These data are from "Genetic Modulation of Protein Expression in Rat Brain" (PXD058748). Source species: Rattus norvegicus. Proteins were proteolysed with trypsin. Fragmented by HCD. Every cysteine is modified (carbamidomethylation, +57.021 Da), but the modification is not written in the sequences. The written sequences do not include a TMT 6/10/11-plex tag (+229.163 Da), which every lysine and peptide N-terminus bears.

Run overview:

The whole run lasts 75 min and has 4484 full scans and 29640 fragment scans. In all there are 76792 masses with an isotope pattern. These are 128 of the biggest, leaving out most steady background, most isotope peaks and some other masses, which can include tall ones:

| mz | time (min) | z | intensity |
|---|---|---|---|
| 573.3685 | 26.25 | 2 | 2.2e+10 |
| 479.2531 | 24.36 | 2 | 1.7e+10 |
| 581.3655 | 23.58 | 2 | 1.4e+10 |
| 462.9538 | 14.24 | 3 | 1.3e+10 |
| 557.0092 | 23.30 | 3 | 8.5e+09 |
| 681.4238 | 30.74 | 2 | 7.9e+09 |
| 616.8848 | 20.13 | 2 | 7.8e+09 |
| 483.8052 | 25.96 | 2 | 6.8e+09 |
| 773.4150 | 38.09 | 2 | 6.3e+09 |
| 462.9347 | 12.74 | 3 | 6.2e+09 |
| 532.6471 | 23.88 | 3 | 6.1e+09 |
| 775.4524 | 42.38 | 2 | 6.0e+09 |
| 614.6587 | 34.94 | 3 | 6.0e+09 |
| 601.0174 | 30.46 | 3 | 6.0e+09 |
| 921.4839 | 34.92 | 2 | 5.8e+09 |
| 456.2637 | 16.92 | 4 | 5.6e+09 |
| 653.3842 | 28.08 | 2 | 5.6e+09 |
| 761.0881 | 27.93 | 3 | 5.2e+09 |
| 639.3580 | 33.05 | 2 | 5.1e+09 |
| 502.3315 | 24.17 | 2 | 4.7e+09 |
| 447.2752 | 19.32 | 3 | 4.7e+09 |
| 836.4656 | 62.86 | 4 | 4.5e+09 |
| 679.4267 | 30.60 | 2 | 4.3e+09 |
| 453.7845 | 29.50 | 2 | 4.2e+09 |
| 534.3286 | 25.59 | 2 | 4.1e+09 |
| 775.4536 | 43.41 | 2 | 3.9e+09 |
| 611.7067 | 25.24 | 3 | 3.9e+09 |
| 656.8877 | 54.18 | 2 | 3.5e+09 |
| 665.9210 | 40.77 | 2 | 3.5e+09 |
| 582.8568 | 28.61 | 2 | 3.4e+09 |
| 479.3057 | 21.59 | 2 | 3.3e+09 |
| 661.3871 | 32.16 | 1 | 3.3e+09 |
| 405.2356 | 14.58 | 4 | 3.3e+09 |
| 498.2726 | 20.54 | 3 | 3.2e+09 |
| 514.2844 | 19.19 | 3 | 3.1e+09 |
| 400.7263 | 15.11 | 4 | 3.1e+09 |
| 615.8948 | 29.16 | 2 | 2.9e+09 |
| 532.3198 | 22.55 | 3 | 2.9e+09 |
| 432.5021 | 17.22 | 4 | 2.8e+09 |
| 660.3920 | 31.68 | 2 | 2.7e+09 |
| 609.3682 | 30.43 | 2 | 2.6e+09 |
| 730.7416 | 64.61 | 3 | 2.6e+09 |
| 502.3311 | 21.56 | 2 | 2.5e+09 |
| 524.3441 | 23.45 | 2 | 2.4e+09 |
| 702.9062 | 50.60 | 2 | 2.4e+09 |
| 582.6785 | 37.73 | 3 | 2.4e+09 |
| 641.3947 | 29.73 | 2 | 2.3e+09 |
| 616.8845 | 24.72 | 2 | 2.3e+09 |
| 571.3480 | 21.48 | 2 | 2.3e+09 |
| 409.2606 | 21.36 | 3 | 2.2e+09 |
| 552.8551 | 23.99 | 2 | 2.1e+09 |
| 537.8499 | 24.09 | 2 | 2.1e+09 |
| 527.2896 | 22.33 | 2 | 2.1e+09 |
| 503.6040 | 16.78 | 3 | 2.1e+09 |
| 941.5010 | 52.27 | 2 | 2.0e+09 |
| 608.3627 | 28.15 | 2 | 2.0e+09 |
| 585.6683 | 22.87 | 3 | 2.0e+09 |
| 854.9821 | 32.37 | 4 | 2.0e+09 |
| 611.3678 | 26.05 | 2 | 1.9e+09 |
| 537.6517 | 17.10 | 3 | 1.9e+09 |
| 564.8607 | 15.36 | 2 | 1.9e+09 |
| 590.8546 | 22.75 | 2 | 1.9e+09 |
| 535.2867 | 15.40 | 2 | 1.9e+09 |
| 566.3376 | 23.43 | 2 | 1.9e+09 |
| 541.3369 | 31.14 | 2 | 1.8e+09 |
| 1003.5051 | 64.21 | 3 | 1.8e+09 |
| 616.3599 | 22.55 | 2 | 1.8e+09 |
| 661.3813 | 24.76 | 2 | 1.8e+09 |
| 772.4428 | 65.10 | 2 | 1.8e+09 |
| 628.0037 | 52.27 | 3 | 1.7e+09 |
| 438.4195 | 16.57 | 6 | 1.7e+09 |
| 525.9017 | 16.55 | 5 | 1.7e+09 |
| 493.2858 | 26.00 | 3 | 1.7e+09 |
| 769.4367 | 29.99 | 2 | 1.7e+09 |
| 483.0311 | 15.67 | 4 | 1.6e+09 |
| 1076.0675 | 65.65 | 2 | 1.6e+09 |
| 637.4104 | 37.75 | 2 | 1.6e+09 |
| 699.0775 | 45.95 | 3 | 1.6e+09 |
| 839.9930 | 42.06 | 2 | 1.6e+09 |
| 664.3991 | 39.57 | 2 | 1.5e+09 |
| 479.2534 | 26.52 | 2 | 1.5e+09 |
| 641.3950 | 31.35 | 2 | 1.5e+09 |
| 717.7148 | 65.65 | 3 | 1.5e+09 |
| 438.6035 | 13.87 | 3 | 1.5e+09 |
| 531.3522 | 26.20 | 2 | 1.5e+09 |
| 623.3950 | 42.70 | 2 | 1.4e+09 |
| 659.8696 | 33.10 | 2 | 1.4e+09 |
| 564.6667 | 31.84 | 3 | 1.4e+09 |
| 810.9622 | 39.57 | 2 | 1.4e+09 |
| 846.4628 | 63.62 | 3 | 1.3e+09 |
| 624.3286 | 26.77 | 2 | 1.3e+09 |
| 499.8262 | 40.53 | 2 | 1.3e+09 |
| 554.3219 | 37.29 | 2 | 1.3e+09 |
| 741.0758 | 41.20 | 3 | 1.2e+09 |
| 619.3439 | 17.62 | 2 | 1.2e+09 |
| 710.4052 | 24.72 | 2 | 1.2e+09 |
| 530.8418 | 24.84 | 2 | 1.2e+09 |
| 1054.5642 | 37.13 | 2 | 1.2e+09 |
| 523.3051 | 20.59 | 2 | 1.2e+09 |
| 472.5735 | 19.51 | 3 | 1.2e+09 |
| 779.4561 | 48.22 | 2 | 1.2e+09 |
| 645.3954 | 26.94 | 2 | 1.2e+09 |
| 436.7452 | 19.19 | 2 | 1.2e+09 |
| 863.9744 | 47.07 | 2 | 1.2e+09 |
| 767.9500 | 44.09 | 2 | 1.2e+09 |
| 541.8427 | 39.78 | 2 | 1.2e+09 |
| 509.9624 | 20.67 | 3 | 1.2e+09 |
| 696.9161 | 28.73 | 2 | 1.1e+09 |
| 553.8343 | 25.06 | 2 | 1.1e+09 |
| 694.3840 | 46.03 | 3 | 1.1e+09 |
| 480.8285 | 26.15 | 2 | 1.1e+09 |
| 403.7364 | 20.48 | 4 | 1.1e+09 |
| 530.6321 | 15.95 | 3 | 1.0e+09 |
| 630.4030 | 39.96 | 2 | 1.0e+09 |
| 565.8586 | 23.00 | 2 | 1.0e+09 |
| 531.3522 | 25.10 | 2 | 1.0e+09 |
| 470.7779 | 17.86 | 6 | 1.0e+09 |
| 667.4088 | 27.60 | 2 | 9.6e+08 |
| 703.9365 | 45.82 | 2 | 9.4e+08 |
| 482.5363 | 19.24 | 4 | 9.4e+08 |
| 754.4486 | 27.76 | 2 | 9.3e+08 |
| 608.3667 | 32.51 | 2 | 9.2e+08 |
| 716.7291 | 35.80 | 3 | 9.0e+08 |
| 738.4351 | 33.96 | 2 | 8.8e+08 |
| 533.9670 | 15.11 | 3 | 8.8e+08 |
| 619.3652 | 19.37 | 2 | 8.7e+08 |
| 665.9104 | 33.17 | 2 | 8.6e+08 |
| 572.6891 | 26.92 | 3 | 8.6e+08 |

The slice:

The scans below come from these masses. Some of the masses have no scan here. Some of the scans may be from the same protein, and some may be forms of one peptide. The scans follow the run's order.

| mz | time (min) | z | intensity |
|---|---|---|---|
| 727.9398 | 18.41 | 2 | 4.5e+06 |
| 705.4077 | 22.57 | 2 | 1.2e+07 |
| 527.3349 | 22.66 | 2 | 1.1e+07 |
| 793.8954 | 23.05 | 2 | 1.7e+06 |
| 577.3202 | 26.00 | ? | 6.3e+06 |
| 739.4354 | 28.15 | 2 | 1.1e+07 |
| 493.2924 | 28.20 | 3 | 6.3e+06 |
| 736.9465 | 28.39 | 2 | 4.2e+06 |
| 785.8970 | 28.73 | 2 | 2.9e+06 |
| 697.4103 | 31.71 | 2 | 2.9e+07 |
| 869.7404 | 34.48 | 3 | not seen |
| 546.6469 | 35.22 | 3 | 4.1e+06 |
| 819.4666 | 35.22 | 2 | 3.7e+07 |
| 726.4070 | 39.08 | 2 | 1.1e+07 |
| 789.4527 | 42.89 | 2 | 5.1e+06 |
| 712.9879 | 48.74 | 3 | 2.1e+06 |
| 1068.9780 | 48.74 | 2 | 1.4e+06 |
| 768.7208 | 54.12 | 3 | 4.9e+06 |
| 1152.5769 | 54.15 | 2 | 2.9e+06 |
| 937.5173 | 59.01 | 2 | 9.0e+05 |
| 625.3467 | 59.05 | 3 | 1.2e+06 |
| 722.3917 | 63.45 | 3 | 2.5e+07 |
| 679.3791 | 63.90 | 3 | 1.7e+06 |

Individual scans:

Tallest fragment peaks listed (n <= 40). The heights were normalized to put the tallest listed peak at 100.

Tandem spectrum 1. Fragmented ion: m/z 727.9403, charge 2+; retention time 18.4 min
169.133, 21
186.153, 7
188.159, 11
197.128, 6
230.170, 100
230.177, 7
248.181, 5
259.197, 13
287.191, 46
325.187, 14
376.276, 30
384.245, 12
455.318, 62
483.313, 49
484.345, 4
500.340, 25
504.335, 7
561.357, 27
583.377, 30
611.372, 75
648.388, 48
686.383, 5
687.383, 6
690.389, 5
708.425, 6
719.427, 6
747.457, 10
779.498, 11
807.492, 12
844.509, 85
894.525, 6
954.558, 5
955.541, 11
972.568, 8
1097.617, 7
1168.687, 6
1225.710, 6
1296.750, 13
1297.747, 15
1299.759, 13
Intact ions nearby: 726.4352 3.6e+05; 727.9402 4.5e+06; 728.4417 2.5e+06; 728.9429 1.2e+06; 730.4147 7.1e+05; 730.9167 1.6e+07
Sequence: GPVQPVSGQK (0.99)
Ions assigned: 169.13 is internal-PV-CO | 197.13 is internal-PV | 230.17 is tag ion | 259.20 is a1 | 287.19 is b1 | 325.19 is internal-PVQ | 376.28 is y1 | 384.25 is b2 | 455.32 is a3 | 483.31 is b3 | 504.34 is y2 | 561.36 is y3 | 583.38 is a4 | 611.37 is b4 | 648.39 is y4 | 708.43 is b5 | 719.43 is precursor-NH3++ | 747.46 is y5 | 779.50 is a6 | 807.49 is b6 | 844.51 is y6 | 894.53 is b7 | 954.56 is y7-H2O | 955.54 is y7-NH3 | 972.57 is y7 | 1168.69 is y9

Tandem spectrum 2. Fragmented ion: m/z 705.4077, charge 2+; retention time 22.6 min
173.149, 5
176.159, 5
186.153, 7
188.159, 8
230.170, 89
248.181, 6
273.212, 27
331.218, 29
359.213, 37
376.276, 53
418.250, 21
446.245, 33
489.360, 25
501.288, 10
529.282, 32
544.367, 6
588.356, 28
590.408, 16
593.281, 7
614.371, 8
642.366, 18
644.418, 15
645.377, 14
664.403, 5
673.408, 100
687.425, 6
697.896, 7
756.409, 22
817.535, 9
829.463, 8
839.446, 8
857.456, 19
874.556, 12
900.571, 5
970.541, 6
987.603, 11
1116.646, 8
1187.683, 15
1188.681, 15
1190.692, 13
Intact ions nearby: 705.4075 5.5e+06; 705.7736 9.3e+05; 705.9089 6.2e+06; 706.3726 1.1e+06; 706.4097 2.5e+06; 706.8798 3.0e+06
Sequence: ESM(ox)INTIK (0.99)
Ions assigned: 230.17 is tag ion | 331.22 is a1 | 359.21 is b1 | 376.28 is y1 | 418.25 is a2 | 446.25 is b2 | 489.36 is y2 | 529.28 is b3-CH4SO | 590.41 is y3 | 593.28 is b3 | 642.37 is b4-CH4SO | 673.41 is precursor-CH4SO++ | 687.43 is y4-NH3 | 756.41 is b5-CH4SO | 817.54 is y5 | 857.46 is b6-CH4SO | 900.57 is y6-CH4SO | 970.54 is b7-CH4SO | 987.60 is y7-CH4SO

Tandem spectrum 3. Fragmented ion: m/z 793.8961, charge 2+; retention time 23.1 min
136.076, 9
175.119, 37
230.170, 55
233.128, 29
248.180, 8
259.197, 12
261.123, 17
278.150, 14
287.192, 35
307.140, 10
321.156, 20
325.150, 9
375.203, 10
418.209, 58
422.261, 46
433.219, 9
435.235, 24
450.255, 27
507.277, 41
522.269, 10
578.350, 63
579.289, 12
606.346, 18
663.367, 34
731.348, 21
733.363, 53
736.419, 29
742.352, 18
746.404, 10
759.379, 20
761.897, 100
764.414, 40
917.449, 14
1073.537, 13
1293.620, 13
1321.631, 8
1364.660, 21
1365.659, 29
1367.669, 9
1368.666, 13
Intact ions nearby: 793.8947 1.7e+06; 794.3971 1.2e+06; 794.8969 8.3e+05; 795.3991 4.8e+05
Sequence: GYGVGTPM(ox)GSPYR (0.99)
Ions assigned: 136.08 is Y immonium | 175.12 is y1 | 230.17 is tag ion | 233.13 is internal-PY-CO | 259.20 is a1 | 261.12 is internal-PY | 287.19 is b1 | 321.16 is y2-NH3 | 418.21 is y3-NH3 | 422.26 is a2 | 435.24 is y3 | 450.26 is b2 | 507.28 is b3 | 522.27 is y4 | 578.35 is a4 | 579.29 is y5 | 606.35 is b4 | 663.37 is b5 | 736.42 is a6 | 746.40 is b6-H2O | 759.38 is y7-CH4SO | 761.90 is precursor-CH4SO++ | 764.41 is b6 | 917.45 is y9-CH4SO | 1073.54 is y11-CH4SO

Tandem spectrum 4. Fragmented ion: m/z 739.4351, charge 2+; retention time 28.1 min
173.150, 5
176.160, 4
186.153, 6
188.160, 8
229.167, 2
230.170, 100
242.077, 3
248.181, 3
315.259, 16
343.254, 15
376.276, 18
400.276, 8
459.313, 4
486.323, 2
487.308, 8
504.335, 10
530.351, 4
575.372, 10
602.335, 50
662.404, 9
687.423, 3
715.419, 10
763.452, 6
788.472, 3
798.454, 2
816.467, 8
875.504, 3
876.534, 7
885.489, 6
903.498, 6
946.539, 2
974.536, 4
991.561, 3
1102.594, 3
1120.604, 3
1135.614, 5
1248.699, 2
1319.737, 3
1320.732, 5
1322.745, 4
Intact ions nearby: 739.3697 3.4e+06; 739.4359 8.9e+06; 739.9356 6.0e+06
Sequence: LGSDLTSAQK (0.99)
Ions assigned: 230.17 is tag ion | 315.26 is a1 | 343.25 is b1 | 376.28 is y1 | 400.28 is b2 | 459.31 is a3 | 486.32 is y2-H2O | 487.31 is b3 | 504.34 is y2 | 575.37 is y3 | 602.34 is b4 | 662.40 is y4 | 687.42 is a5 | 715.42 is b5 | 763.45 is y5 | 788.47 is a6 | 798.45 is b6-H2O | 816.47 is b6 | 875.50 is a7 | 876.53 is y6 | 885.49 is b7-H2O | 903.50 is b7 | 946.54 is a8 | 974.54 is b8 | 991.56 is y7 | 1102.59 is b9 | 1135.61 is y9

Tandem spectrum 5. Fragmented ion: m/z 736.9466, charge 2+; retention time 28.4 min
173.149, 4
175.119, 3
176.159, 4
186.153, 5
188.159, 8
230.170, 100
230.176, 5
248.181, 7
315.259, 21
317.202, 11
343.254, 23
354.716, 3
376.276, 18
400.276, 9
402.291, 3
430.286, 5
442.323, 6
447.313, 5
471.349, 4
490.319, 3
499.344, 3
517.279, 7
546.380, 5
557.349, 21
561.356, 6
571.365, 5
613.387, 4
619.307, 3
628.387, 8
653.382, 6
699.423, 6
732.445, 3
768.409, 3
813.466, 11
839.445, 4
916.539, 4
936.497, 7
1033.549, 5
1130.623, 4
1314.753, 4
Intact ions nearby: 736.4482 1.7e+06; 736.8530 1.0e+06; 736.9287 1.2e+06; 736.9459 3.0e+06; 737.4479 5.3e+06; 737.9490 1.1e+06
Sequence: LVDAANVNAK (0.99)
Ions assigned: 230.17 is tag ion | 315.26 is a1 | 343.25 is b1 | 376.28 is y1 | 430.29 is y2-NH3 | 442.32 is b2 | 447.31 is y2 | 557.35 is b3 | 561.36 is y3 | 628.39 is b4 | 699.42 is b5 | 813.47 is b6 | 916.54 is y7

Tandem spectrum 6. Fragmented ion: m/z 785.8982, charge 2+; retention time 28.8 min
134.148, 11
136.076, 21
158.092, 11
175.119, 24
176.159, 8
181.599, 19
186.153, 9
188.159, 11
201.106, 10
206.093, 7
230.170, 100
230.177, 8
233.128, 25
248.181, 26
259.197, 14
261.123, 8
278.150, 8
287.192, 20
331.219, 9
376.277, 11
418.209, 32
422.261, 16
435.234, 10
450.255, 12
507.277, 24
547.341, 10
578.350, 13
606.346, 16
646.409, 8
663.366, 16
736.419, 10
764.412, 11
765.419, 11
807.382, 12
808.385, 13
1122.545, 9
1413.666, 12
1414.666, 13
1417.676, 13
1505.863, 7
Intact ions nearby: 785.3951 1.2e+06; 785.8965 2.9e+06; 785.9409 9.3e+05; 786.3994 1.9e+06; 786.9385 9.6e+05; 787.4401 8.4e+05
Compared with scan 3, the neutral mass is about 16.00 Da lighter. Shared peaks include that scan's b1, b2, b3, b4, b5, b6, y1 and y3.
Sequence: GYGVGTPMGSPYR (0.99)
Ions assigned: 136.08 is Y immonium | 158.09 is y1-NH3 | 175.12 is y1 | 230.17 is tag ion | 259.20 is a1 | 287.19 is b1 | 418.21 is y3-NH3 | 422.26 is a2 | 435.23 is y3 | 450.26 is b2 | 507.28 is b3 | 578.35 is a4 | 606.35 is b4 | 663.37 is b5 | 736.42 is a6 | 764.41 is b6 | 807.38 is y7 | 808.39 is y7 13C

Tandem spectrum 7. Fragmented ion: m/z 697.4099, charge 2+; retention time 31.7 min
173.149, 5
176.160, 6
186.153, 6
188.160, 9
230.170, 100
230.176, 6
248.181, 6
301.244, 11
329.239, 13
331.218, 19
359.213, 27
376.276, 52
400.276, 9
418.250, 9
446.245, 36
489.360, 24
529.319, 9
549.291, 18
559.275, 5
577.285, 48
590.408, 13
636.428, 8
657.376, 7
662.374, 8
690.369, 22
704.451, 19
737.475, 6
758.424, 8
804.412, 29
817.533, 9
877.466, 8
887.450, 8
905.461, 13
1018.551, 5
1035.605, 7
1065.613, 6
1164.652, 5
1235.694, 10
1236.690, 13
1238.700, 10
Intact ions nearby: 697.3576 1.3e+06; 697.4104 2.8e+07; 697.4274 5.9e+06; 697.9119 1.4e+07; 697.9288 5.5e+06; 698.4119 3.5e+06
Against scan 2, this peptide measures about 16.00 Da lighter. Recurring here: that scan's b1, b2, y1, y2, y3 and y5. Shifted by that mass: that scan's b3 to 577.29.
Sequence: ESMINTIK (0.99)
Ions assigned: 230.17 is tag ion | 331.22 is a1 | 359.21 is b1 | 376.28 is y1 | 418.25 is a2 | 446.25 is b2 | 489.36 is y2 | 549.29 is a3 | 559.28 is b3-H2O | 577.29 is b3 | 590.41 is y3 | 662.37 is a4 | 690.37 is b4 | 704.45 is y4 | 804.41 is b5 | 817.53 is y5 | 877.47 is a6 | 887.45 is b6-H2O | 905.46 is b6 | 1018.55 is b7 | 1035.61 is y7
Looks chimeric with: VAEQTFIK/2 at m/z 697.43, with 400.28 is b2 | 529.32 is b3 | 636.43 is y3 | 657.38 is b4 | 737.48 is y4 | 758.42 is b5 | 1065.61 is y7

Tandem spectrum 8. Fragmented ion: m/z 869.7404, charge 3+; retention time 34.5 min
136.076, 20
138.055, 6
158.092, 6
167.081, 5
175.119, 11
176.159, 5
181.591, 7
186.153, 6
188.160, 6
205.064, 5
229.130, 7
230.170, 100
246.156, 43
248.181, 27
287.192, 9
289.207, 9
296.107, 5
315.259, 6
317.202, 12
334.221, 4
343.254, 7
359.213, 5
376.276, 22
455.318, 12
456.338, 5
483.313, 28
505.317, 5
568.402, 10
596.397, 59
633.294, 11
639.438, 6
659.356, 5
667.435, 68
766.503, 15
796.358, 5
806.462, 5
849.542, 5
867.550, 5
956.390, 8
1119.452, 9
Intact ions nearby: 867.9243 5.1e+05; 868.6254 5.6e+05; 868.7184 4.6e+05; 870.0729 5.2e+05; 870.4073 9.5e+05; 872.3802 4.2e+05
Sequence: GPVLAVTM(ox)GSNSEYCYSGGADAR (0.99)
Ions assigned: 136.08 is Y immonium | 158.09 is y1-NH3 | 175.12 is y1 | 205.06 is internal-M(ox)G | 229.13 is y2-NH3 | 230.17 is tag ion | 246.16 is y2 | 287.19 is b1 | 455.32 is a3 | 483.31 is b3 | 568.40 is a4 | 596.40 is b4 | 633.29 is y7 | 639.44 is a5 | 667.44 is b5 | 766.50 is b6 | 796.36 is y8 | 849.54 is b7-H2O | 867.55 is b7 | 956.39 is y9 | 1119.45 is y10

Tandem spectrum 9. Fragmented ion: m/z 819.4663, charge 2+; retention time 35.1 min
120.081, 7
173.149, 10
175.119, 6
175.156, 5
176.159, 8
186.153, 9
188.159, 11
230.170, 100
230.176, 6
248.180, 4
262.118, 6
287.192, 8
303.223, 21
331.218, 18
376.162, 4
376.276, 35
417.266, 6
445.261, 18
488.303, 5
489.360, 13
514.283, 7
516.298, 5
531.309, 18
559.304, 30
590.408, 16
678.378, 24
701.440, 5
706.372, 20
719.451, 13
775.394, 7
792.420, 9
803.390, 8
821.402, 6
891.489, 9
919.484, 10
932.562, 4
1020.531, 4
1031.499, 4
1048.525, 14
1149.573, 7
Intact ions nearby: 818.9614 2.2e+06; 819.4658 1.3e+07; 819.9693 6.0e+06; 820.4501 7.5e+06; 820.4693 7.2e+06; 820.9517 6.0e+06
Sequence: TNNFNVETLK (0.99)
Ions assigned: 120.08 is F immonium | 230.17 is tag ion | 262.12 is internal-NF | 303.22 is a1 | 331.22 is b1 | 376.16 is internal-NNF | 376.28 is y1 | 417.27 is a2 | 445.26 is b2 | 489.36 is y2 | 531.31 is a3 | 559.30 is b3 | 590.41 is y3 | 678.38 is a4 | 701.44 is y4-H2O | 706.37 is b4 | 719.45 is y4 | 803.39 is b5-NH3 | 891.49 is a6 | 919.48 is b6 | 932.56 is y6 | 1020.53 is a7 | 1031.50 is b7-NH3 | 1048.53 is b7 | 1149.57 is b8

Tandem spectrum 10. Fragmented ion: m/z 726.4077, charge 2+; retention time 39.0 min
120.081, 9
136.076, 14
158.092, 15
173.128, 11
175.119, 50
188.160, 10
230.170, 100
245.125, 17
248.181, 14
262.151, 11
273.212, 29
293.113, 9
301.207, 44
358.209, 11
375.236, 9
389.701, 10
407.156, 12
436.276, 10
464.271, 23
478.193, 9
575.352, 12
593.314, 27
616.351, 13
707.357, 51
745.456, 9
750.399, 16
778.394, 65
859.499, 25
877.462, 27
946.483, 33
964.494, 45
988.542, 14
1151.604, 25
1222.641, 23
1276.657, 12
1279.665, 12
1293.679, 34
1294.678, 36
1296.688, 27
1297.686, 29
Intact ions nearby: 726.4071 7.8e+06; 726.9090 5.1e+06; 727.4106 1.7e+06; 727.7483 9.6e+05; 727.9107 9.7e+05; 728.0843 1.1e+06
Sequence: AYENAVSILSR (0.99)
Ions assigned: 136.08 is Y immonium | 158.09 is y1-NH3 | 175.12 is y1 | 230.17 is tag ion | 245.13 is y2-NH3 | 262.15 is y2 | 273.21 is a1 | 293.11 is internal-YE | 301.21 is b1 | 358.21 is y3-NH3 | 375.24 is y3 | 407.16 is internal-YEN | 436.28 is a2 | 464.27 is b2 | 478.19 is internal-YENA | 575.35 is y5 | 593.31 is b3 | 707.36 is b4 | 745.46 is y7 | 750.40 is a5 | 778.39 is b5 | 859.50 is y8 | 877.46 is b6 | 946.48 is b7-H2O | 964.49 is b7 | 988.54 is y9 | 1151.60 is y10

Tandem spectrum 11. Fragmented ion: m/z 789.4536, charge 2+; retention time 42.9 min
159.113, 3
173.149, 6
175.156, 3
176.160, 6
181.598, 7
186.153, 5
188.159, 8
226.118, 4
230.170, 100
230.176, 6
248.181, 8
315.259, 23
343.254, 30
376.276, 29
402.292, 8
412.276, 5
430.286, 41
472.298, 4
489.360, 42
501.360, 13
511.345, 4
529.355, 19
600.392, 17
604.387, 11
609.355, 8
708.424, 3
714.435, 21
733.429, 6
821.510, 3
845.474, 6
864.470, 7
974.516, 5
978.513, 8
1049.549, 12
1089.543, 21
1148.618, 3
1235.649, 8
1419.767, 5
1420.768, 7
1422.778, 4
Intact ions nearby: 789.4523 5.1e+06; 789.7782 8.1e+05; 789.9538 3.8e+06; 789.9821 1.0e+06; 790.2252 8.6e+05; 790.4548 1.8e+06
Sequence: LSVANMEDLK (0.99)
Ions assigned: 230.17 is tag ion | 315.26 is a1 | 343.25 is b1 | 376.28 is y1 | 402.29 is a2 | 412.28 is b2-H2O | 430.29 is b2 | 489.36 is y2 | 501.36 is a3 | 511.35 is b3-H2O | 529.36 is b3 | 600.39 is b4 | 604.39 is y3 | 714.44 is b5 | 733.43 is y4 | 845.47 is b6 | 864.47 is y5 | 974.52 is b7 | 978.51 is y6 | 1049.55 is y7 | 1089.54 is b8 | 1148.62 is y8 | 1235.65 is y9

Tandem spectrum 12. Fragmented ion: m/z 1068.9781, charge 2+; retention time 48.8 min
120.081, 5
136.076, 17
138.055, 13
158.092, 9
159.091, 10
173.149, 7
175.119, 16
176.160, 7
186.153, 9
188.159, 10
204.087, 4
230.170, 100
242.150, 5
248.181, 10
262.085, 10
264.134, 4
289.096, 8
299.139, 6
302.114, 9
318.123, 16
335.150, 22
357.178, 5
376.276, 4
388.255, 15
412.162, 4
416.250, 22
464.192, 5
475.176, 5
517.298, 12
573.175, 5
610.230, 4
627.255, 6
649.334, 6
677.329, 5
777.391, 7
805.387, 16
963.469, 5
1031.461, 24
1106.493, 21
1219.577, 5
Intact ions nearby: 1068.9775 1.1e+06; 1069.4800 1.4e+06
Sequence: WTCQWDLQYYECR (0.99)
Ions assigned: 136.08 is Y immonium | 158.09 is y1-NH3 | 159.09 is W immonium | 175.12 is y1 | 230.17 is tag ion | 242.15 is internal-LQ | 262.09 is internal-TC | 289.10 is internal-CQ | 302.11 is internal-WD | 318.12 is y2-NH3 | 335.15 is y2 | 357.18 is internal-DLQ | 388.26 is a1 | 416.25 is b1 | 464.19 is y3 | 475.18 is internal-CQW | 517.30 is b2 | 610.23 is y4-NH3 | 627.26 is y4 | 649.33 is a3 | 677.33 is b3 | 777.39 is a4 | 805.39 is b4 | 1031.46 is y7 | 1106.49 is b6 | 1219.58 is b7

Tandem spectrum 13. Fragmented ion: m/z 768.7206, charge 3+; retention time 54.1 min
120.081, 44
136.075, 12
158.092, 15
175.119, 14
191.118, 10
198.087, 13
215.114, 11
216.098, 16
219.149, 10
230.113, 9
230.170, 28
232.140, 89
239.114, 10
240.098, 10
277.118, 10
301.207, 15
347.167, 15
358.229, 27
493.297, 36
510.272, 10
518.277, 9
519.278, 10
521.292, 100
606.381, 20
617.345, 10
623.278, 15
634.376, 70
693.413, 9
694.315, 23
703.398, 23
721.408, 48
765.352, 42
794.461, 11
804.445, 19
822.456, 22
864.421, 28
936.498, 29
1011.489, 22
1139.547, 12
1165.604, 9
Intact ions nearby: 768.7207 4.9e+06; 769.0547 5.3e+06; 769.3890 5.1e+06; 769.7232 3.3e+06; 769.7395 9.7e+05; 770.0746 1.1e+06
Sequence: AGYLSTNTQQFVAAFEDGR (0.99)
Ions assigned: 120.08 is F immonium | 136.08 is Y immonium | 158.09 is y1-NH3 | 175.12 is y1 | 198.09 is internal-TN-H2O | 215.11 is y2-NH3 | 216.10 is internal-TN | 230.11 is internal-TQ | 230.17 is tag ion | 232.14 is y2 | 277.12 is internal-FE | 301.21 is b1 | 347.17 is y3 | 358.23 is b2 | 493.30 is a3 | 521.29 is b3 | 606.38 is a4 | 623.28 is y5 | 634.38 is b4 | 693.41 is a5 | 694.32 is y6 | 703.40 is b5-H2O | 721.41 is b5 | 765.35 is y7 | 794.46 is a6 | 804.45 is b6-H2O | 822.46 is b6 | 864.42 is y8 | 936.50 is b7 | 1011.49 is y9 | 1139.55 is y10 | 1165.60 is b9

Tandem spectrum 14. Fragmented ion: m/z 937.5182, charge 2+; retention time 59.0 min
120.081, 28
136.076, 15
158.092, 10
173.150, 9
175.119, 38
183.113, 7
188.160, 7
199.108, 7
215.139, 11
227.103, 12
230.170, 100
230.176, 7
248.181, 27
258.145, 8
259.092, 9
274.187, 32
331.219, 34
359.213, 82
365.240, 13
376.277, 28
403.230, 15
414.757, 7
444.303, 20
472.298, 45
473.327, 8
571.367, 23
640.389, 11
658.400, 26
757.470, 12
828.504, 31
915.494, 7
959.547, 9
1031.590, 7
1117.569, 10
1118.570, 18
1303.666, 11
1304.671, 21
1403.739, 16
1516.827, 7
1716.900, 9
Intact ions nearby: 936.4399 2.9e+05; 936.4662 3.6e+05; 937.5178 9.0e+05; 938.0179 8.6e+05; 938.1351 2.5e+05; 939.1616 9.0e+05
Sequence: EIVSVAMAQALEEVR (0.99)
Ions assigned: 158.09 is y1-NH3 | 175.12 is y1 | 230.17 is tag ion | 258.15 is internal-SVA | 259.09 is internal-EE | 274.19 is y2 | 331.22 is a1 | 359.21 is b1 | 403.23 is y3 | 444.30 is a2 | 472.30 is b2 | 571.37 is b3 | 640.39 is b4-H2O | 658.40 is b4 | 757.47 is b5 | 828.50 is b6 | 915.49 is y8 | 959.55 is b7 | 1117.57 is y10 | 1303.67 is y12

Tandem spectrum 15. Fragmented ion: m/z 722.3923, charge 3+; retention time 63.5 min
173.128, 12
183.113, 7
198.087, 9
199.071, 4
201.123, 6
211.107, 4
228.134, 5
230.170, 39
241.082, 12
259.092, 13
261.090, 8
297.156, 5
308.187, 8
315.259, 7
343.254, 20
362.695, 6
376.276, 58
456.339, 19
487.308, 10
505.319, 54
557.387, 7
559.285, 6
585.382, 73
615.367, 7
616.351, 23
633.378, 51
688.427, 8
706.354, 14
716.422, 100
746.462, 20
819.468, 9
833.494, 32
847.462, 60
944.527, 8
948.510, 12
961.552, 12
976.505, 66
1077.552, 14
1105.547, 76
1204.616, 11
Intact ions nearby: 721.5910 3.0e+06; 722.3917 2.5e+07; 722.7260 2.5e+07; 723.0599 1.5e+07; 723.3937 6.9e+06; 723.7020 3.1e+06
Sequence: LLEMMEEVQSLQEK (0.99)
Ions assigned: 173.13 is internal-SL-CO | 183.11 is internal-SL-H2O | 201.12 is internal-SL | 228.13 is internal-VQ | 230.17 is tag ion | 241.08 is internal-EE-H2O | 259.09 is internal-EE | 261.09 is internal-EM | 308.19 is y3-H2O++ | 315.26 is a1 | 343.25 is b1 | 376.28 is y1 | 456.34 is b2 | 487.31 is y2-H2O | 505.32 is y2 | 557.39 is a3 | 585.38 is b3 | 615.37 is y3-H2O | 616.35 is y3-NH3 | 633.38 is y3 | 688.43 is a4 | 716.42 is b4 | 746.46 is y4 | 819.47 is a5 | 833.49 is y5 | 847.46 is b5 | 944.53 is y6-NH3 | 948.51 is a6 | 961.55 is y6 | 976.51 is b6 | 1077.55 is a7 | 1105.55 is b7 | 1204.62 is b8

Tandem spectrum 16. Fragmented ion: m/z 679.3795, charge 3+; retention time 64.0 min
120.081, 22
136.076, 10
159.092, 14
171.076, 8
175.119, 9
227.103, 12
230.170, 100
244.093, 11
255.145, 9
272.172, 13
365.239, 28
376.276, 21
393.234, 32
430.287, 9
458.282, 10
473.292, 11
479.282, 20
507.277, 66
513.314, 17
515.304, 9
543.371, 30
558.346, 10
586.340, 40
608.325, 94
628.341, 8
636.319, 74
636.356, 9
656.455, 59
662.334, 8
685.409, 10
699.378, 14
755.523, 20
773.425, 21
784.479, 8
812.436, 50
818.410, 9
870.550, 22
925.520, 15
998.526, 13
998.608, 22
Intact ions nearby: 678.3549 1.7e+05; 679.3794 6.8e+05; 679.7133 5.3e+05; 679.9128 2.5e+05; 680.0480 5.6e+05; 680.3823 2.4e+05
Sequence: LDGAPELLDALADQLPR (0.99)
Ions assigned: 175.12 is y1 | 230.17 is tag ion | 244.09 is internal-DGA | 255.15 is y2-NH3 | 272.17 is y2 | 430.29 is a2 | 458.28 is b2 | 513.31 is y4 | 515.30 is b3 | 558.35 is a4 | 586.34 is b4 | 628.34 is y5 | 699.38 is y6 | 812.44 is b6 | 925.52 is b7 | 998.53 is y9

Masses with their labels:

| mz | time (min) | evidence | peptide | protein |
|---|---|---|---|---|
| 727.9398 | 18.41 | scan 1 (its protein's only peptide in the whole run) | GPVQPVSGQK | Tpgs2 (rests on one peptide) |
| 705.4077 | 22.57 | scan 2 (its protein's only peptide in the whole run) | ESM(ox)INTIK | Fsd1l (rests on one peptide) |
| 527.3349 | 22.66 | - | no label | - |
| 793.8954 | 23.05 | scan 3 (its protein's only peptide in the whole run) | GYGVGTPM(ox)GSPYR | Grik2 (rests on one peptide) |
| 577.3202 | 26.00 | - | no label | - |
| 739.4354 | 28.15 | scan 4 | LGSDLTSAQK | Golga3 |
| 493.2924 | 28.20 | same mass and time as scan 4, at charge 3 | LGSDLTSAQK | Golga3 |
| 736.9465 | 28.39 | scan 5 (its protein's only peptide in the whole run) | LVDAANVNAK | Tnks (rests on one peptide) |
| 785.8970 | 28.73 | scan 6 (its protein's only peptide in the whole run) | GYGVGTPMGSPYR | Grik2 (rests on one peptide) |
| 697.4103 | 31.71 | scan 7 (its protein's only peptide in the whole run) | ESMINTIK | Fsd1l (rests on one peptide) |
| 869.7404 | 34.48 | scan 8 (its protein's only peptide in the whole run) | GPVLAVTM(ox)GSNSEYCYSGGADAR | Strn4 (rests on one peptide) |
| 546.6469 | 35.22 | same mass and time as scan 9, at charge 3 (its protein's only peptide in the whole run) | TNNFNVETLK | Gys1 (or a close relative) (rests on one peptide) |
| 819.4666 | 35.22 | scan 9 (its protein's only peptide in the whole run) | TNNFNVETLK | Gys1 (or a close relative) (rests on one peptide) |
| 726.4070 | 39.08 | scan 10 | AYENAVSILSR | Golga3 |
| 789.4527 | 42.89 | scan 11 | LSVANMEDLK | Daglb |
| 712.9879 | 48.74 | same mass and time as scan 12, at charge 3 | WTCQWDLQYYECR | Plxnb2 |
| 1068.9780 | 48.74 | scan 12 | WTCQWDLQYYECR | Plxnb2 |
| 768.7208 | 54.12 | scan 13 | AGYLSTNTQQFVAAFEDGR | Plxnb2 |
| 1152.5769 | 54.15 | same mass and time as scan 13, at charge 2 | AGYLSTNTQQFVAAFEDGR | Plxnb2 |
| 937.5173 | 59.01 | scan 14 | EIVSVAMAQALEEVR | Golga1 |
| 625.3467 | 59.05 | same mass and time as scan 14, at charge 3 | EIVSVAMAQALEEVR | Golga1 |
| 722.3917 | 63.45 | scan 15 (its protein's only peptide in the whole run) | LLEMMEEVQSLQEK | Mtmr12 (rests on one peptide) |
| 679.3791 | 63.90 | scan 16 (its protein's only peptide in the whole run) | LDGAPELLDALADQLPR | Fibcd1 (rests on one peptide) |

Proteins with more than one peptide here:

- Scans 4 and 10: 2 peptides of Golgin A3 (Golga3, D3ZLD5). These scans cover residues 977-986 and 994-1004 of its 1487 residues.
- Scans 12 and 13: 2 peptides of Plexin-B2 (Plxnb2, A6K7K6). These scans cover residues 208-226 and 637-649 of its 1841 residues.